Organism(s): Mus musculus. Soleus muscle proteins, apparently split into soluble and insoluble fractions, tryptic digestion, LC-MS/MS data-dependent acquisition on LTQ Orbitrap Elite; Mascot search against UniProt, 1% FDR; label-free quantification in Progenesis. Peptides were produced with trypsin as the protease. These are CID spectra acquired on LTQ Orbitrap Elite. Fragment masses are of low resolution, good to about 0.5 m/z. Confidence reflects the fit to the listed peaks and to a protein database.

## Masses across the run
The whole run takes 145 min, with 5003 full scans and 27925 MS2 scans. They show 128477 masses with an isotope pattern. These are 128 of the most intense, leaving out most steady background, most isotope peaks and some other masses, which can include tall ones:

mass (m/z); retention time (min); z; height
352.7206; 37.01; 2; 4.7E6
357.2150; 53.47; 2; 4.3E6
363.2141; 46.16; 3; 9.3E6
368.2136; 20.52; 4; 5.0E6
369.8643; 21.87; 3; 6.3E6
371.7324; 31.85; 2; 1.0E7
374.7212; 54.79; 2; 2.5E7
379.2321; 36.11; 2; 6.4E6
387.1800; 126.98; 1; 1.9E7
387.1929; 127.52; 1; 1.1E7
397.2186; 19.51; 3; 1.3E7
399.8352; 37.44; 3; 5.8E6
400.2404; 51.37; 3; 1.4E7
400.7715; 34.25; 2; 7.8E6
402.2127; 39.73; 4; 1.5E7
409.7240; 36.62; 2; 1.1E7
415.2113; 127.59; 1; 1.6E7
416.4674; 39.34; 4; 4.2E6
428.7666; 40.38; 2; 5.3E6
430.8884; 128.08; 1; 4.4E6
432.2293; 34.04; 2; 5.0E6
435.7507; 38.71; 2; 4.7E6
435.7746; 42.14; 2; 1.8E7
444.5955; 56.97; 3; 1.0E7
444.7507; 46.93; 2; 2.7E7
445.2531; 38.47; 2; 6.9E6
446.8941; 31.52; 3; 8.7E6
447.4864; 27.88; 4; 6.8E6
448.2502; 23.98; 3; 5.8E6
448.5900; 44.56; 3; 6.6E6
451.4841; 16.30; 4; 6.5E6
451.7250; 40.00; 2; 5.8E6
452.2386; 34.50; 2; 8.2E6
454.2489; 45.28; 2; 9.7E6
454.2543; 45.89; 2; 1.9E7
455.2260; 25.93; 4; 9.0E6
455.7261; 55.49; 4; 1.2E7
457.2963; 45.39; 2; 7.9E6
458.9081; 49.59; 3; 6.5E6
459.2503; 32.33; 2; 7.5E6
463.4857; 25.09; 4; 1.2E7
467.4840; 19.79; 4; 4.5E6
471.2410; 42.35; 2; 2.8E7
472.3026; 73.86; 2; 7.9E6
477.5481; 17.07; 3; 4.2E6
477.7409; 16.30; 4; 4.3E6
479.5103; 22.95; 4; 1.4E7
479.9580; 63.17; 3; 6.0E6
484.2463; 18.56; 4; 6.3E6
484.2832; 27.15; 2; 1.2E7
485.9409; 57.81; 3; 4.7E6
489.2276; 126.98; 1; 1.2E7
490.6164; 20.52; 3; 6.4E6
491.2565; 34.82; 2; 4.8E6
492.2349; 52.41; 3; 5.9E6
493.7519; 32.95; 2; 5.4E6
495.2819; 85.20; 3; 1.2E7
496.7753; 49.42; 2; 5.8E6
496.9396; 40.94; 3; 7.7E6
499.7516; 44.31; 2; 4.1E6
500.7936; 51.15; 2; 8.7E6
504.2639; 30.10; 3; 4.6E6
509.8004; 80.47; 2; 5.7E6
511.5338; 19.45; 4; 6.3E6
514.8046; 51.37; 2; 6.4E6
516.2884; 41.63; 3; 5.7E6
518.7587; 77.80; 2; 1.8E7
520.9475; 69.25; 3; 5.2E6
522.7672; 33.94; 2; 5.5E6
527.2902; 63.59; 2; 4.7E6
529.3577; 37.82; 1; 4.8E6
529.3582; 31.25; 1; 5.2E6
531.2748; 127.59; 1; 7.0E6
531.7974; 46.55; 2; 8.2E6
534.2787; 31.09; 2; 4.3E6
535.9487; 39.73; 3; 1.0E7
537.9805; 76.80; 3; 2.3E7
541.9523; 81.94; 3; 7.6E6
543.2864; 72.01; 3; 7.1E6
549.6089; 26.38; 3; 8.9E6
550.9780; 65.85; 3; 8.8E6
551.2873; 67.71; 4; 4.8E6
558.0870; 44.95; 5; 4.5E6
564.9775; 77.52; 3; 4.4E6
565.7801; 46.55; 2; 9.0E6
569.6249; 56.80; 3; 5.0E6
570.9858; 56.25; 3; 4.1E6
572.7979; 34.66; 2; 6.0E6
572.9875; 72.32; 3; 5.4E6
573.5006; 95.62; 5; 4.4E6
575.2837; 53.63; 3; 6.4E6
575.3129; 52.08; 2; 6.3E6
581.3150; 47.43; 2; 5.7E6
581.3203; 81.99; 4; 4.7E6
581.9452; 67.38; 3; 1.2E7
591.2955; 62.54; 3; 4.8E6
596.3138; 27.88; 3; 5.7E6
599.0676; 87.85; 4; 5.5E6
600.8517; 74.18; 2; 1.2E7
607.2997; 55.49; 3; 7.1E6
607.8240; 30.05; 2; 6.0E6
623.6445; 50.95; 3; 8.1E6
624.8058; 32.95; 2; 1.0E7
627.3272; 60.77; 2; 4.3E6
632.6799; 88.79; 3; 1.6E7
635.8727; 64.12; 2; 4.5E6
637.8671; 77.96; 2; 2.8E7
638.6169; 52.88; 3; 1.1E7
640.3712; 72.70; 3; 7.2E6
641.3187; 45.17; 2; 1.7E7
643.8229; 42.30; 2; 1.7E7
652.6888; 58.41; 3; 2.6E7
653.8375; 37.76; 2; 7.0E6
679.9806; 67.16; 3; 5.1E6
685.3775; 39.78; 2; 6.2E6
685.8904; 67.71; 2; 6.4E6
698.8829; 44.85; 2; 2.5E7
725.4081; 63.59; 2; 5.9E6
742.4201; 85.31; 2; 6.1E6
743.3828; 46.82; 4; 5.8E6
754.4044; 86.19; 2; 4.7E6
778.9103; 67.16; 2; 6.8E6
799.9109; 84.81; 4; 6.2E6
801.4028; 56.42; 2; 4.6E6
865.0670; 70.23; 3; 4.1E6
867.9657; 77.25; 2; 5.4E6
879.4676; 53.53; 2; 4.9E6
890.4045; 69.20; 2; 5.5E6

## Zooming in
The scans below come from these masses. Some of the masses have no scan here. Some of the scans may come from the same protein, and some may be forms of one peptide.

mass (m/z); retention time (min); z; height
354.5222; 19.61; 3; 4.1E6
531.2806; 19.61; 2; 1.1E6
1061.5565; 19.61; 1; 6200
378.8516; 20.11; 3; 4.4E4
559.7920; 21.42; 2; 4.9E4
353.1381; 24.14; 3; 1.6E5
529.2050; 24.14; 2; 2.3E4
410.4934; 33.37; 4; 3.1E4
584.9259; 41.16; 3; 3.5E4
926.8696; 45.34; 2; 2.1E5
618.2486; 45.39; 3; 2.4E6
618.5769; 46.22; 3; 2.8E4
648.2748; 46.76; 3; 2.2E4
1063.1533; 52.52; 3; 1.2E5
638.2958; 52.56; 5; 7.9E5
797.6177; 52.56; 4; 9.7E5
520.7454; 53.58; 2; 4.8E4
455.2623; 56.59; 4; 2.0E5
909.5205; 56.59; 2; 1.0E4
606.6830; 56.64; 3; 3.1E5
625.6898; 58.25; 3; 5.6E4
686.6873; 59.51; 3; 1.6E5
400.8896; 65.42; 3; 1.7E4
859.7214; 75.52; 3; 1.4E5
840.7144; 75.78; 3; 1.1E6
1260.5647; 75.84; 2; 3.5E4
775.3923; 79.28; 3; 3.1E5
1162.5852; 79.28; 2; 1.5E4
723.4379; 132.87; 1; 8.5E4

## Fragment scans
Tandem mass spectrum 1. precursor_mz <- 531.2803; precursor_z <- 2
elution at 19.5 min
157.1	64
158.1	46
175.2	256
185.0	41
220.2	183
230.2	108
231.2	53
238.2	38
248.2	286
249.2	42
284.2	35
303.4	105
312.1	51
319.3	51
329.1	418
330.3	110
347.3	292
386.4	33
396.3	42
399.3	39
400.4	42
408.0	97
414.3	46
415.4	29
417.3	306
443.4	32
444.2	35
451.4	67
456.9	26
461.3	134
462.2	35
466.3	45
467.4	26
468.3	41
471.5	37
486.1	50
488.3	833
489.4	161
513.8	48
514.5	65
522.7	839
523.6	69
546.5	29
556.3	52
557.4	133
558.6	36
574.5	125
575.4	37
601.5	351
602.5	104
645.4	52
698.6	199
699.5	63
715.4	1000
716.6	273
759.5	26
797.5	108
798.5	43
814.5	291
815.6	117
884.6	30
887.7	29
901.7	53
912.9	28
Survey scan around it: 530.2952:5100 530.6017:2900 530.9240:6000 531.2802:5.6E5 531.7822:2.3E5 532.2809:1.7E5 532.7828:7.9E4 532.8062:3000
Candidate sequences:
1. C[+57.0215]SVNLANKR [99%]
Ions assigned:
- y6, 715.4
- precursor-18(2+), 522.7
- y4, 488.3
- b3-18, 329.1
- y5, 601.5
- y3, 417.3
- b3, 347.3
- y7, 814.5
- b2, 248.2
- y6 iso1, 716.6
- y1, 175.2
- y6-17, 698.6
- a2, 220.2
- y4 iso1, 489.4
- b4, 461.3
- b5-17, 557.4
- b5, 574.5
- y7 iso1, 815.6
- b2-18, 230.2
- y7-17, 797.5
- y2, 303.4
- y5 iso1, 602.5
- y7(2+), 408.0
- y6-17 iso1, 699.5
- y8, 901.7
- b6, 645.4
- b5-18, 556.3
- a3, 319.3
- y7-17 iso1, 798.5
- b5 iso1, 575.4
- b5-17 iso1, 558.6
- b4 iso1, 462.2
- b4-17, 444.2
- y8-17, 884.6
- b8, 887.7
- b7, 759.5

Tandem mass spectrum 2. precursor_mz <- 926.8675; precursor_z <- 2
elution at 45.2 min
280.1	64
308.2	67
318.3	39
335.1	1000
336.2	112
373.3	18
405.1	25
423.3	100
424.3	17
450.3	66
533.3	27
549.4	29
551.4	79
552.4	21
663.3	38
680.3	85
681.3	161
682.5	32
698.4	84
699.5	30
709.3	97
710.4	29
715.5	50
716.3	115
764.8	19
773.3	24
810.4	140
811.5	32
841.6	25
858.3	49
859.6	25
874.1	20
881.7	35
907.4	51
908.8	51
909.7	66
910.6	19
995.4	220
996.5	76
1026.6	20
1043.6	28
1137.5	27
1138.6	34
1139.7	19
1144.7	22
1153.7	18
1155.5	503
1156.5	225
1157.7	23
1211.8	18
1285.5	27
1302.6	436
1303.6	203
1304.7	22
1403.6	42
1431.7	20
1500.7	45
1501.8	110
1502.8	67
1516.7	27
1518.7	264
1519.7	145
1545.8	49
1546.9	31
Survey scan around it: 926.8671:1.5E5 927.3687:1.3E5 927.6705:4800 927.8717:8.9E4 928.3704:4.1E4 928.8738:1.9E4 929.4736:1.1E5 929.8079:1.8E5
Candidate sequences:
1. C[+57.0215]FDKFC[+57.0215]ANTC[+57.0215]VDC[+57.0215]R [99%]
Ions assigned:
- y2, 335.1
- y9, 1155.5
- y10, 1302.6
- b12, 1518.7
- y9 iso1, 1156.5
- y8, 995.4
- y10 iso1, 1303.6
- b5-17, 681.3
- b12 iso1, 1519.7
- y6, 810.4
- b12-17, 1501.8
- b3, 423.3
- y5, 709.3
- b5-18, 680.3
- b5, 698.4
- b4, 551.4
- y8 iso1, 996.5
- b2, 308.2
- b12-17 iso1, 1502.8
- y3, 450.3
- y7-17, 907.4
- b6, 858.3
- y12, 1545.8
- b12-18, 1500.7
- b11, 1403.6
- y9-17, 1138.6
- b5-17 iso1, 682.5
- y6 iso1, 811.5
- y12 iso1, 1546.9
- b5 iso1, 699.5
- y4, 549.4
- y5 iso1, 710.4
- b8, 1043.6
- y10-17, 1285.5
- b4-18, 533.3
- y9-18, 1137.5
- b3-18, 405.1
- y12(2+), 773.3
- b4 iso1, 552.4
- b8-17, 1026.6
- y9-17 iso1, 1139.7
- b3 iso1, 424.3

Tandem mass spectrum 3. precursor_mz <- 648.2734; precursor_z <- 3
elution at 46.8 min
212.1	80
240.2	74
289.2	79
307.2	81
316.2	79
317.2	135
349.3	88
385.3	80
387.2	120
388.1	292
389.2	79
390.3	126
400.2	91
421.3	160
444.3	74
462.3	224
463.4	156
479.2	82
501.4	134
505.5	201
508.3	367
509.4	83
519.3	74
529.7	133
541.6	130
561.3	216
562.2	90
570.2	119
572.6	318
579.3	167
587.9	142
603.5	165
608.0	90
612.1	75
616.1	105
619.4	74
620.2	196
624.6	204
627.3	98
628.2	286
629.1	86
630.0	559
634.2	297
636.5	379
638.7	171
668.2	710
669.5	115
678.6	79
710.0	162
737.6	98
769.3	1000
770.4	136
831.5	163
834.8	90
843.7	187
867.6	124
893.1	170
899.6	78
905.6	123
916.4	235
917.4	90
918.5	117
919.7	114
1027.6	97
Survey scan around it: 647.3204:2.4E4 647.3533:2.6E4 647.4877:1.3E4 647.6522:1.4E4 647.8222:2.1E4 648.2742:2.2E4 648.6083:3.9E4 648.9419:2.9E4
Candidate sequences:
1. GTVWHK[+43.0058]DC[+57.0215]FTC[+57.0215]SNC[+57.0215]K [85%]
Ions assigned:
- y6, 769.3
- y5, 668.2
- y4, 508.3
- y7, 916.4
- y12(2+), 843.7
- y13(2+), 893.1
- y3, 421.3
- y6 iso1, 770.4
- b7, 867.6
- b8, 1027.6
- y7 iso1, 917.4
- y4 iso1, 509.4
- y2, 307.2
- y6(2+), 385.3
- y2-18, 289.2
- b3-18, 240.2
- b4, 444.3

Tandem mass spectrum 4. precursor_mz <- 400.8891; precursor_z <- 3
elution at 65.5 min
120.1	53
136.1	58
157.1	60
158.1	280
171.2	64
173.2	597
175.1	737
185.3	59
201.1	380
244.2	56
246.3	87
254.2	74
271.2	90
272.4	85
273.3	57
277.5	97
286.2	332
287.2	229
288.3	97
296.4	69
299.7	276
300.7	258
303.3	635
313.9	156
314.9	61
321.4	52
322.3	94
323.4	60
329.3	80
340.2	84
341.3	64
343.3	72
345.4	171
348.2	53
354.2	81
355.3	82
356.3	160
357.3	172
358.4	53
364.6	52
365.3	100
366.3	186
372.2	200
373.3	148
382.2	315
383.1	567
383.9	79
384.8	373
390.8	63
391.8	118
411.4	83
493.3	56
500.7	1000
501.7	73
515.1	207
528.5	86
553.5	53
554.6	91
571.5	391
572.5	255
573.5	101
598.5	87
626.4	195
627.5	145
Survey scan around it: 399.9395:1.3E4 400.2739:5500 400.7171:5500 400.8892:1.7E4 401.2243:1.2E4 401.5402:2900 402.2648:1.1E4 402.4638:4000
Candidate sequences:
1. SLAKK[+43.0058]GHFNR [40%]
2. SLAK[+43.0058]KGHFNR [15%]
The doubt is over which residue is modified.
Ions assigned, assuming the first:
- y8(2+), 500.7
- y1, 175.1
- a2, 173.2
- b7(2+), 383.1
- b5, 571.5
- b2, 201.1
- b5(2+), 286.2
- b4-18, 382.2
- y1-17, 158.1
- y9(3+) or a4, 372.2
- y2-18, 271.2
- b3-18, 254.2
- y1-18, 157.1
- a3, 244.2
- imm(F), 120.1

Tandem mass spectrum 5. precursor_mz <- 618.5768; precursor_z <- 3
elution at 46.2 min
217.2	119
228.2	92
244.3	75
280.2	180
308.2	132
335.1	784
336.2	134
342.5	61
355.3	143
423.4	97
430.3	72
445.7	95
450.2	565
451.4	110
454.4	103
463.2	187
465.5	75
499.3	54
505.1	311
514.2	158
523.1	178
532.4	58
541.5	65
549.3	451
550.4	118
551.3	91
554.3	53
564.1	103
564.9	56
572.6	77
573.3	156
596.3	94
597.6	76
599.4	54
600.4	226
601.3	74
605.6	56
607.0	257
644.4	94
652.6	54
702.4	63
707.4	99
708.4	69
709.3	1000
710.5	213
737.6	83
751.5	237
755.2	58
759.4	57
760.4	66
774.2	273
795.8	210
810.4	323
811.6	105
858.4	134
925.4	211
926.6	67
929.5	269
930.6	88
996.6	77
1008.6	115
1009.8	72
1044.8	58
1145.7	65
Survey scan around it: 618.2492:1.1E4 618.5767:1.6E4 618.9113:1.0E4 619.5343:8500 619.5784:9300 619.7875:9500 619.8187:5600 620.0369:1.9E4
Compared with scan 2, this peptide measures about 0.99 Da heavier. Recurring here: scan 2's b2, b6, y2, y3, y4, y5 and y6.
Candidate sequences:
1. C[+57.0215]FDKFC[+57.0215]AN[+0.9840]TC[+57.0215]VDC[+57.0215]R [98%]
Ions assigned:
- y5, 709.3
- y2, 335.1
- y3, 450.2
- y4, 549.3
- y6, 810.4
- y12(2+), 774.2
- b7, 929.5
- b12-18(2+), 751.5
- y5 iso1, 710.5
- y7, 925.4
- y7(2+), 463.2
- a2, 280.2
- b8(2+), 523.1
- b9(2+), 573.3
- y5(2+), 355.3
- b6, 858.4
- b2, 308.2
- y4 iso1, 550.4
- y3 iso1, 451.4
- y6 iso1, 811.6
- y7-18(2+), 454.4
- y11-18(2+), 707.4
- b10-18(2+), 644.4
- b7 iso1, 930.6
- b7(2+), 465.5
- b12(2+), 760.4
- y10(2+), 652.6

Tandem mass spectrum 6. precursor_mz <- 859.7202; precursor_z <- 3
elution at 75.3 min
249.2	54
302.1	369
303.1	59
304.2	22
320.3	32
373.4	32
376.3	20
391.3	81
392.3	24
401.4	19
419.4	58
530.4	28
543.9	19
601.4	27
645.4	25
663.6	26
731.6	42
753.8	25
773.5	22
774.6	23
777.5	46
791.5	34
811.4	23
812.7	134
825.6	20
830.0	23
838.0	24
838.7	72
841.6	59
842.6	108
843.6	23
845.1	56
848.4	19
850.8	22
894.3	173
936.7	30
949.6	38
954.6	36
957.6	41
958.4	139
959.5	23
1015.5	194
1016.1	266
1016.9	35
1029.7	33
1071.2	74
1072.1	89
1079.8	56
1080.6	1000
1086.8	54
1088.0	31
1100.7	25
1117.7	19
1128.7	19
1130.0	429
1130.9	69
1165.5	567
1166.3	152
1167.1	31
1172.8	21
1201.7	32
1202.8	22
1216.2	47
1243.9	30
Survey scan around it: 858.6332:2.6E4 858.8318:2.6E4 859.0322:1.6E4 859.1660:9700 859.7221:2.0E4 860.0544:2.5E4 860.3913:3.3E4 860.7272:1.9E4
Candidate sequences:
1. FTAVEDQYYC[+57.0215]VDC[+57.0215]YK[+57.0215]NFVAK [70%]
Ions assigned:
- y18(2+), 1165.5
- y17(2+), 1130.0
- b3-18, 302.1
- y15(2+), 1015.5
- y13(2+), 894.3
- y14(2+), 958.4
- y12(2+), 812.7
- a4, 391.3
- b4, 419.4
- y8, 1086.8
- b2, 249.2
- b8, 954.6
- b7, 791.5
- y9, 1201.7
- b3, 320.3
- b5-18, 530.4
- b6-18, 645.4
- y9 iso1, 1202.8
- b7-18, 773.5

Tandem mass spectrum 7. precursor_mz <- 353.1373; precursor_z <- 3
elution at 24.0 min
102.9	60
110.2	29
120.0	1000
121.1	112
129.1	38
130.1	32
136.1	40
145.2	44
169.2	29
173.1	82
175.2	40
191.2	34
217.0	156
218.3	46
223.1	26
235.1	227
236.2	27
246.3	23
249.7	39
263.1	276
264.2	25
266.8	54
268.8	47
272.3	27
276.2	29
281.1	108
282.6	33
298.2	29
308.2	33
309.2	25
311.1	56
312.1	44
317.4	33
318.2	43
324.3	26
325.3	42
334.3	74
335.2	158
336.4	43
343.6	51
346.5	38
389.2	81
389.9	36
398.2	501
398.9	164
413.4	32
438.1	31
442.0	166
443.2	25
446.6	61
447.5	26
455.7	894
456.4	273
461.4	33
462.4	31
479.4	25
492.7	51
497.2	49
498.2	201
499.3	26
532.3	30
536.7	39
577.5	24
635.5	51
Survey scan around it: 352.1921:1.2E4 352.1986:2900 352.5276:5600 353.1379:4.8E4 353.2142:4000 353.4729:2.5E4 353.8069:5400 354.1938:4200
Candidate sequences:
1. FDC[+57.0215]HYC[+57.0215]R [99%]
Ions assigned:
- imm(F), 120.0
- y6(2+), 455.7
- y5(2+), 398.2
- b2, 263.1
- a2, 235.1
- y3, 498.2
- b6(2+), 442.0
- y2, 335.2
- b4(2+), 281.1
- y1, 175.2
- imm(Y), 136.1
- imm(H), 110.2
- y3 iso1, 499.3

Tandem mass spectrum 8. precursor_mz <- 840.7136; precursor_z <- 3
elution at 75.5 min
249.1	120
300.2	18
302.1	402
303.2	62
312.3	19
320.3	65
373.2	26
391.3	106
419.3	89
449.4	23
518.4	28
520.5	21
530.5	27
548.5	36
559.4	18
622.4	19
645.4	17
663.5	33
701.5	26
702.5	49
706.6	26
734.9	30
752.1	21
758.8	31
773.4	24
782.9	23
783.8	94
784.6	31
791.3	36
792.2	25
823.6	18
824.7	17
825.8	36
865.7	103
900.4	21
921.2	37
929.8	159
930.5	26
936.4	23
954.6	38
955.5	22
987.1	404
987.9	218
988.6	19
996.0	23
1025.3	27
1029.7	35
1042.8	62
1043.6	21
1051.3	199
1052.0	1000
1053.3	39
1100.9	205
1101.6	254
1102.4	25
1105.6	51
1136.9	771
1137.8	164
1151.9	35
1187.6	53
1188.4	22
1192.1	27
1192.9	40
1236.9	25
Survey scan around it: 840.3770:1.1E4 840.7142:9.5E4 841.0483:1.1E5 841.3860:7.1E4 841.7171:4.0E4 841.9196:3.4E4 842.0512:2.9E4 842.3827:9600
Candidate sequences:
1. FTAVEDQYYC[+57.0215]VDC[+57.0215]YKNFVAK [99%]
Ions assigned:
- y18(2+), 1136.9
- y15(2+), 987.1
- b3-18, 302.1
- y17(2+), 1100.9
- y16(2+), 1051.3
- y14(2+), 929.8
- b2, 249.1
- a4, 391.3
- y13(2+), 865.7
- y12(2+), 783.8
- b4, 419.3
- b3, 320.3
- y11(2+), 702.5
- b8, 954.6
- b5, 548.5
- b7, 791.3
- y8, 1029.7
- b6, 663.5
- y6, 706.6
- b7-18, 773.4
- b8-18, 936.4
- b8 iso1, 955.5

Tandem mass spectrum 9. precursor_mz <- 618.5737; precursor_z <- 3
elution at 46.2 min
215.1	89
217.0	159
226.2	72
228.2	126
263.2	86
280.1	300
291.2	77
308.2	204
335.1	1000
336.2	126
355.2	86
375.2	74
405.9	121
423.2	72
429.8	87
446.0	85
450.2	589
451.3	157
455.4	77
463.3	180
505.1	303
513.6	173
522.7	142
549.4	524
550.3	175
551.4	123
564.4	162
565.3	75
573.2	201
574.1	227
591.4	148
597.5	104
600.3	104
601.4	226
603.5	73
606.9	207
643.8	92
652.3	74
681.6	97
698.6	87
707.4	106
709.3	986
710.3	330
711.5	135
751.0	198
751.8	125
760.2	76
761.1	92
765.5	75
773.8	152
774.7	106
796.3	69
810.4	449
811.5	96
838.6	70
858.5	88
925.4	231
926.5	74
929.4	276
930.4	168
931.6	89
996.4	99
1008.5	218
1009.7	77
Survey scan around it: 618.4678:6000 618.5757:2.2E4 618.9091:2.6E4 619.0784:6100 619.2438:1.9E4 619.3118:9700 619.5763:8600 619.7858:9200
The same precursor as scan 5 and at about the same time. Shared peaks include that scan's y4, y5, y5(2+), y6, y7, y7(2+), y10(2+) and y12(2+).
Candidate sequences:
1. C[+57.0215]FDKFC[+57.0215]AN[+0.9840]TC[+57.0215]VDC[+57.0215]R [90%]
Ions assigned:
- y2, 335.1
- y5, 709.3
- y3, 450.2
- y4, 549.4
- y6, 810.4
- y5 iso1, 710.3
- b7, 929.4
- y7, 925.4
- b2, 308.2
- b9(2+), 573.2
- y7(2+), 463.3
- y4 iso1, 550.3
- b7 iso1, 930.4
- b9-18(2+), 564.4
- y3 iso1, 451.3
- y12(2+), 773.8
- b8(2+), 522.7
- y6(2+), 405.9
- y8, 996.4
- y6 iso1, 811.5
- b6, 858.5
- b6(2+), 429.8
- y5(2+), 355.2
- b12(2+), 760.2
- y10(2+), 652.3
- y7 iso1, 926.5
- b3, 423.2
- y13-18(2+), 838.6

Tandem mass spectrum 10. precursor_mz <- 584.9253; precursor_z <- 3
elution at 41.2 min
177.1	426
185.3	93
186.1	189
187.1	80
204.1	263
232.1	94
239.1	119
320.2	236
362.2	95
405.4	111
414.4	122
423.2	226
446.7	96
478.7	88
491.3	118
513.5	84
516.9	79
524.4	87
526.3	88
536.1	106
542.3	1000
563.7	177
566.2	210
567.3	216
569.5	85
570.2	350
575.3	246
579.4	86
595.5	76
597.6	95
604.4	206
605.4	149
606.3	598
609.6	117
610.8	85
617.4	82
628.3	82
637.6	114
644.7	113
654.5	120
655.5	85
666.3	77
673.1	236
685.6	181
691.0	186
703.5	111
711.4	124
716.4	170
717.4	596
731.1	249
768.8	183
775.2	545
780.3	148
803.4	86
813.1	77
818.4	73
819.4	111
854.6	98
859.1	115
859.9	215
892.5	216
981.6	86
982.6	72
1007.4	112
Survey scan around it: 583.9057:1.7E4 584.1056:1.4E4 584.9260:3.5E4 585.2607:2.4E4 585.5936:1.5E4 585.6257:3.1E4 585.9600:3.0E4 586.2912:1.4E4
Candidate sequences:
1. [+57.0215]-FDC[+57.0215]HYC[+57.0215]RDPLQGK [50%]
2. FD[+57.0215]C[+57.0215]HYC[+57.0215]RDPLQGK [20%]
The doubt is over which residue is modified.
Ions assigned, assuming the first:
- y5, 542.3
- b8(2+), 606.3
- y11(2+), 717.4
- y12(2+) or b11(2+), 775.2
- a1, 177.1
- y2, 204.1
- b2, 320.2
- y2-18, 186.1
- b5, 780.3
- b10(2+), 711.4
- y10(2+), 637.6
- y5-18, 524.4
- b4, 617.4
- y12(3+), 516.9

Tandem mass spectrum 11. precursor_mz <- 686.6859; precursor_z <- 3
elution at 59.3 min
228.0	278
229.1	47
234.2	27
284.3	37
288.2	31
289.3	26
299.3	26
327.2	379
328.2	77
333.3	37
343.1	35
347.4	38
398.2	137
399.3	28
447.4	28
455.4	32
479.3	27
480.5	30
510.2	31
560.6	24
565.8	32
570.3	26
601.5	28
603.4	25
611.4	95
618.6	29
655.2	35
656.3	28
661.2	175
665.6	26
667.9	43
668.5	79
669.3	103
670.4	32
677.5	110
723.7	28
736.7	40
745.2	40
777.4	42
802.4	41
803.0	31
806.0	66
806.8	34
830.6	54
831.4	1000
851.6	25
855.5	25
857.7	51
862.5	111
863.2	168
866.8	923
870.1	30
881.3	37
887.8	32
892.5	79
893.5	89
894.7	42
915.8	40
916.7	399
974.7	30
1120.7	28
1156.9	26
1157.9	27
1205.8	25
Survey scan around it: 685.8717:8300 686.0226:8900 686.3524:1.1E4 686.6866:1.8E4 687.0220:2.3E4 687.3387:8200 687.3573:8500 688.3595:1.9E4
Candidate sequences:
1. [+43.0058]-AIVAGDQNVEYKGTVWHK [90%]
Ions assigned:
- y14(2+), 831.4
- y15(2+), 866.8
- b3, 327.2
- b2, 228.0
- b4, 398.2
- y16(3+), 611.4
- b9-18, 893.5
- y13(2+), 802.4
- y2, 284.3
- b5, 455.4
- b4 iso1, 399.3
- b6, 570.3
- y7, 855.5

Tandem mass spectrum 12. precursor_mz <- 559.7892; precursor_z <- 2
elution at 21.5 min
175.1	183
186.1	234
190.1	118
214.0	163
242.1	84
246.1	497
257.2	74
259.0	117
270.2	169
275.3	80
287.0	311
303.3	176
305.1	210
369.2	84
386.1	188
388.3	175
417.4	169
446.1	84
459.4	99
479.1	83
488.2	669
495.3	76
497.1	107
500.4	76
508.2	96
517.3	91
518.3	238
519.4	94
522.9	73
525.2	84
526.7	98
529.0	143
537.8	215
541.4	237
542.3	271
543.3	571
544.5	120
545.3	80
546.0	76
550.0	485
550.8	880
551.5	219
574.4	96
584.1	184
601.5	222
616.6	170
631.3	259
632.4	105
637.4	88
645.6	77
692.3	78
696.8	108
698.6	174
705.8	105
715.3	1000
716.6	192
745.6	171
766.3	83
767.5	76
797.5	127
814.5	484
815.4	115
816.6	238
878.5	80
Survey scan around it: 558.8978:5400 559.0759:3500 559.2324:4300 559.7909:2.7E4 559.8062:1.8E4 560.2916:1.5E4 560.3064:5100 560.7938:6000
Compared with scan 1, this peptide measures about 57.02 Da heavier. Recurring here: that scan's y1, y2, y3, y4, y5, y6 and y7. Shifted by that mass: scan 1's b2 to 305.1, b4 to 518.3, b5 to 631.3.
Candidate sequences:
1. [+57.0215]-C[+57.0215]SVNLANKR [75%]
Ions assigned:
- y6, 715.3
- precursor-18(2+), 550.8
- y4, 488.2
- y7, 814.5
- b2-18, 287.0
- b5, 631.3
- b4, 518.3
- y5, 601.5
- b2, 305.1
- b3-18, 386.1
- y1, 175.1
- y2, 303.3
- y3, 417.4
- a1, 190.1
- y7 iso1, 815.4
- b5 iso1, 632.4
- b4 iso1, 519.4
- b4-18, 500.4

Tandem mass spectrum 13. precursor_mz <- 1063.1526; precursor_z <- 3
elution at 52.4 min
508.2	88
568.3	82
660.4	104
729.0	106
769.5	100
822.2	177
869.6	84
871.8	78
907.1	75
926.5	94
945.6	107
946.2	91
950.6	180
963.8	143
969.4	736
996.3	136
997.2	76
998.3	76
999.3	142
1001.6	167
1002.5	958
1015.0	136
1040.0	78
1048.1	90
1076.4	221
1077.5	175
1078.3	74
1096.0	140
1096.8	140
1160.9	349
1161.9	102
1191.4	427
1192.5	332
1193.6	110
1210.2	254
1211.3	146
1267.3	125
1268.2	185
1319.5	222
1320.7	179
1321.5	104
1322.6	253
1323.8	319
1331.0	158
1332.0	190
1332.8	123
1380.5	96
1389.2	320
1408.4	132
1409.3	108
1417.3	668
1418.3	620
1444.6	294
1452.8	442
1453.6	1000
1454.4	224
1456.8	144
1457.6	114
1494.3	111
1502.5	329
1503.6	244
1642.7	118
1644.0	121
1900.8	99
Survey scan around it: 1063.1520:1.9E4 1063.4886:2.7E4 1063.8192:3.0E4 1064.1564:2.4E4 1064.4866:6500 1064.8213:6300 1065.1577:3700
Candidate sequences:
1. AIVAGDQNVEYKGTVWHKDC[+57.0215]FTC[+57.0215]SNC[+57.0215]K [99%]
Ions assigned:
- y23(2+), 1417.3
- y24(2+), 1452.8
- y9, 1191.4
- y18(2+), 1160.9
- y9 iso1, 1192.5
- y25(2+), 1502.5
- y19(2+) or b21(2+), 1210.2
- y10, 1319.5
- y8, 1076.4
- y15(2+), 950.6
- y10 iso1, 1320.7
- y12(2+), 822.2
- y8 iso1, 1077.5
- y21(2+), 1331.0
- y11, 1456.8
- b18(2+), 999.3
- y17(2+), 1096.0
- y20(2+), 1267.3
- y12, 1642.7
- y11(2+), 729.0
- b8 or y6, 769.5
- y4, 508.2
- y13(2+), 871.8

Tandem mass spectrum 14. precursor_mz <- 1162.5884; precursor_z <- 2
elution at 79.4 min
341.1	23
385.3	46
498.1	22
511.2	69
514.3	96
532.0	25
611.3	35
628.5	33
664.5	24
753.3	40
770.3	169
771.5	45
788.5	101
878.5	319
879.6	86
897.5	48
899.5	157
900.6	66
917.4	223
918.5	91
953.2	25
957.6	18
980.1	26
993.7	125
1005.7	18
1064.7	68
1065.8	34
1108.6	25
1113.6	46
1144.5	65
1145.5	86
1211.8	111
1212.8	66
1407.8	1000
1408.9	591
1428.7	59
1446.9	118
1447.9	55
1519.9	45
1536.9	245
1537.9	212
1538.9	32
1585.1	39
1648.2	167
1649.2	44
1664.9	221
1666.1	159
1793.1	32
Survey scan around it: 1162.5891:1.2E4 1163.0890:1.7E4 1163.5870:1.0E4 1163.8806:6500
Candidate sequences:
1. EC[+57.0215]LEKQEPVFADTNLYVLR [90%]
Ions assigned:
- y12, 1407.8
- y12 iso1, 1408.9
- y7, 878.5
- y13, 1536.9
- b7, 917.4
- y14, 1664.9
- y13 iso1, 1537.9
- b6-18, 770.3
- y14 iso1, 1666.1
- b7-18, 899.5
- y8, 993.7
- b12, 1446.9
- y10, 1211.8
- b6, 788.5
- b4-18, 514.3
- b7 iso1, 918.5
- y7 iso1, 879.6
- y9, 1064.7
- y10 iso1, 1212.8
- b12-18, 1428.7
- b12 iso1, 1447.9
- b9, 1113.6
- b3-18, 385.3
- y9 iso1, 1065.8
- y15, 1793.1
- b4, 532.0

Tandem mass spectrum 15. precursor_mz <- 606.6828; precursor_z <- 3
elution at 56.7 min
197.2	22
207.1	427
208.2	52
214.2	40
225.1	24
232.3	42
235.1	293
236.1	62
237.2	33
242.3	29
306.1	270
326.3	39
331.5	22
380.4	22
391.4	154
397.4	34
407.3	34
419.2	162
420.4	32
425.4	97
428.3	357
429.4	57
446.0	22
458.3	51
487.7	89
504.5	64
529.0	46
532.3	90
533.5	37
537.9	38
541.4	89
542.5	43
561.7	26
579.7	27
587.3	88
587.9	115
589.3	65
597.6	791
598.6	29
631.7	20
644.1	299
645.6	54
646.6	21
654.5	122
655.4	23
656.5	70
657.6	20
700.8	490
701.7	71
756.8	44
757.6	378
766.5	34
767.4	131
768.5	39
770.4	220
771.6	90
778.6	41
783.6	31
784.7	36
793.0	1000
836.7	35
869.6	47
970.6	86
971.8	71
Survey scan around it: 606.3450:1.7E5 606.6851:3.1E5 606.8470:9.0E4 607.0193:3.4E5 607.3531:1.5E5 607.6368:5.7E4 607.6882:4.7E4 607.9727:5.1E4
Candidate sequences:
1. AYAILLVTHGPSHPITK [99%]
Ions assigned:
- y15(2+), 793.0
- y13(2+), 700.8
- a2, 207.1
- y12(2+), 644.1
- b2, 235.1
- b3, 306.1
- b4, 419.2
- b5, 532.3
- y9(2+), 487.7
- y11(2+), 587.3
- b6, 645.6
- y4, 458.3
- y10(2+), 537.9
- b6 iso1, 646.6

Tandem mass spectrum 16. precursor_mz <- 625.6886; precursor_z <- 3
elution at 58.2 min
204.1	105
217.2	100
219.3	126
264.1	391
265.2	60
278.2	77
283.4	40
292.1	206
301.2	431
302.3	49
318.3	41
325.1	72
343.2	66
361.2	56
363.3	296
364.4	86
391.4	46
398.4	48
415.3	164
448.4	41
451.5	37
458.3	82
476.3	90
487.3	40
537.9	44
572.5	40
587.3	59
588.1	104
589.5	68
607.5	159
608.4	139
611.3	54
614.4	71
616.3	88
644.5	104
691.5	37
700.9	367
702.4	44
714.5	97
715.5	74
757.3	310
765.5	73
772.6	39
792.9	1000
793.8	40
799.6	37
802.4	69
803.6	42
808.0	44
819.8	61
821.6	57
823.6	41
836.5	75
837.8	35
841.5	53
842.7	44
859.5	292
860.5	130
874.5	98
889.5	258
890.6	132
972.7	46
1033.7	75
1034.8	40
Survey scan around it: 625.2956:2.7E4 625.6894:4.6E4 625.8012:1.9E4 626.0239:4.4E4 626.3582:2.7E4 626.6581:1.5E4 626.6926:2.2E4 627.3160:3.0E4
Against scan 15, the neutral mass is about 57.02 Da heavier. Shared peaks include scan 15's y4, y9(2+), y10(2+), y11(2+) and y15(2+). Shifted by that mass: that scan's b2 to 292.1, b3 to 363.3, b4 to 476.3, b6 to 702.4.
Candidate sequences:
1. [+57.0215]-AYAILLVTHGPSHPITK [80%]
Ions assigned:
- y15(2+), 792.9
- a2, 264.1
- y14(2+), 757.3
- b3, 363.3
- b2, 292.1
- y16(2+), 874.5
- b4, 476.3
- b3 iso1, 364.4
- y4, 458.3
- y8, 836.5
- y11(2+), 587.3
- y3, 361.2
- b6, 702.4
- y10(2+), 537.9
- y9(2+), 487.3

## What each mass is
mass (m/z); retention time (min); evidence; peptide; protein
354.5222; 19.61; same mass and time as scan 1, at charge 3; C[+57.0215]SVNLANKR; Fhl1
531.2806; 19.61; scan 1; C[+57.0215]SVNLANKR; Fhl1
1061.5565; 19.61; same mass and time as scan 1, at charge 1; C[+57.0215]SVNLANKR; Fhl1
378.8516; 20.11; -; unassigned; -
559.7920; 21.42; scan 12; [+57.0215]-C[+57.0215]SVNLANKR (uncertain); Fhl1, if the peptide is right
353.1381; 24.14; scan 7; FDC[+57.0215]HYC[+57.0215]R; Fhl1
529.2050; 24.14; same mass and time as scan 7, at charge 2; FDC[+57.0215]HYC[+57.0215]R; Fhl1
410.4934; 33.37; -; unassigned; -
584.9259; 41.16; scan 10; [+57.0215]-FDC[+57.0215]HYC[+57.0215]RDPLQGK (only a guess); Fhl1, if the peptide is right
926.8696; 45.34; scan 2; C[+57.0215]FDKFC[+57.0215]ANTC[+57.0215]VDC[+57.0215]R; Fhl1
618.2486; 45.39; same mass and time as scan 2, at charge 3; C[+57.0215]FDKFC[+57.0215]ANTC[+57.0215]VDC[+57.0215]R; Fhl1
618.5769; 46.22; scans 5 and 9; C[+57.0215]FDKFC[+57.0215]AN[+0.9840]TC[+57.0215]VDC[+57.0215]R; Fhl1
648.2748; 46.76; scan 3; GTVWHK[+43.0058]DC[+57.0215]FTC[+57.0215]SNC[+57.0215]K; Fhl1
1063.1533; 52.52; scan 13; AIVAGDQNVEYKGTVWHKDC[+57.0215]FTC[+57.0215]SNC[+57.0215]K; Fhl1
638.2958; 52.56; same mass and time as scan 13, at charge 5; AIVAGDQNVEYKGTVWHKDC[+57.0215]FTC[+57.0215]SNC[+57.0215]K; Fhl1
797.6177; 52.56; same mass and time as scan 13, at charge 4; AIVAGDQNVEYKGTVWHKDC[+57.0215]FTC[+57.0215]SNC[+57.0215]K; Fhl1
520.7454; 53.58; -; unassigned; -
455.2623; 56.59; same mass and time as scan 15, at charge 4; AYAILLVTHGPSHPITK; Smyd1
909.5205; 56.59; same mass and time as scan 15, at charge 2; AYAILLVTHGPSHPITK; Smyd1
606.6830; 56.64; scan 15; AYAILLVTHGPSHPITK; Smyd1
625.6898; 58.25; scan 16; [+57.0215]-AYAILLVTHGPSHPITK (uncertain); Smyd1, if the peptide is right
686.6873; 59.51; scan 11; [+43.0058]-AIVAGDQNVEYKGTVWHK; Fhl1
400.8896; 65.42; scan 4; SLAKK[+43.0058]GHFNR (only a guess); Dld, if the peptide is right
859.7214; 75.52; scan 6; FTAVEDQYYC[+57.0215]VDC[+57.0215]YK[+57.0215]NFVAK (uncertain); Fhl1, if the peptide is right
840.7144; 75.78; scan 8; FTAVEDQYYC[+57.0215]VDC[+57.0215]YKNFVAK; Fhl1
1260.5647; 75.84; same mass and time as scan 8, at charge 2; FTAVEDQYYC[+57.0215]VDC[+57.0215]YKNFVAK; Fhl1
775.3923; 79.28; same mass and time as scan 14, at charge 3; EC[+57.0215]LEKQEPVFADTNLYVLR; Smyd1
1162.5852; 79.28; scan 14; EC[+57.0215]LEKQEPVFADTNLYVLR; Smyd1
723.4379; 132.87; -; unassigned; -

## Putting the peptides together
- Scans 1, 2, 3, 5, 7, 8, 9, 11 and 13: 7 peptides of Four and a half LIM domains protein 1 (Fhl1, P97447). These scans cover residues 5-11, 31-44, 107-133, 200-219 and 255-263 of its 280 residues. Scans 6, 10 and 12 may belong here too.
- Scans 14 and 15: 2 peptides of Histone-lysine N-methyltransferase Smyd1 (Smyd1, P97443). These scans cover residues 334-352 and 419-435 of its 490 residues. Scan 16 may belong here too.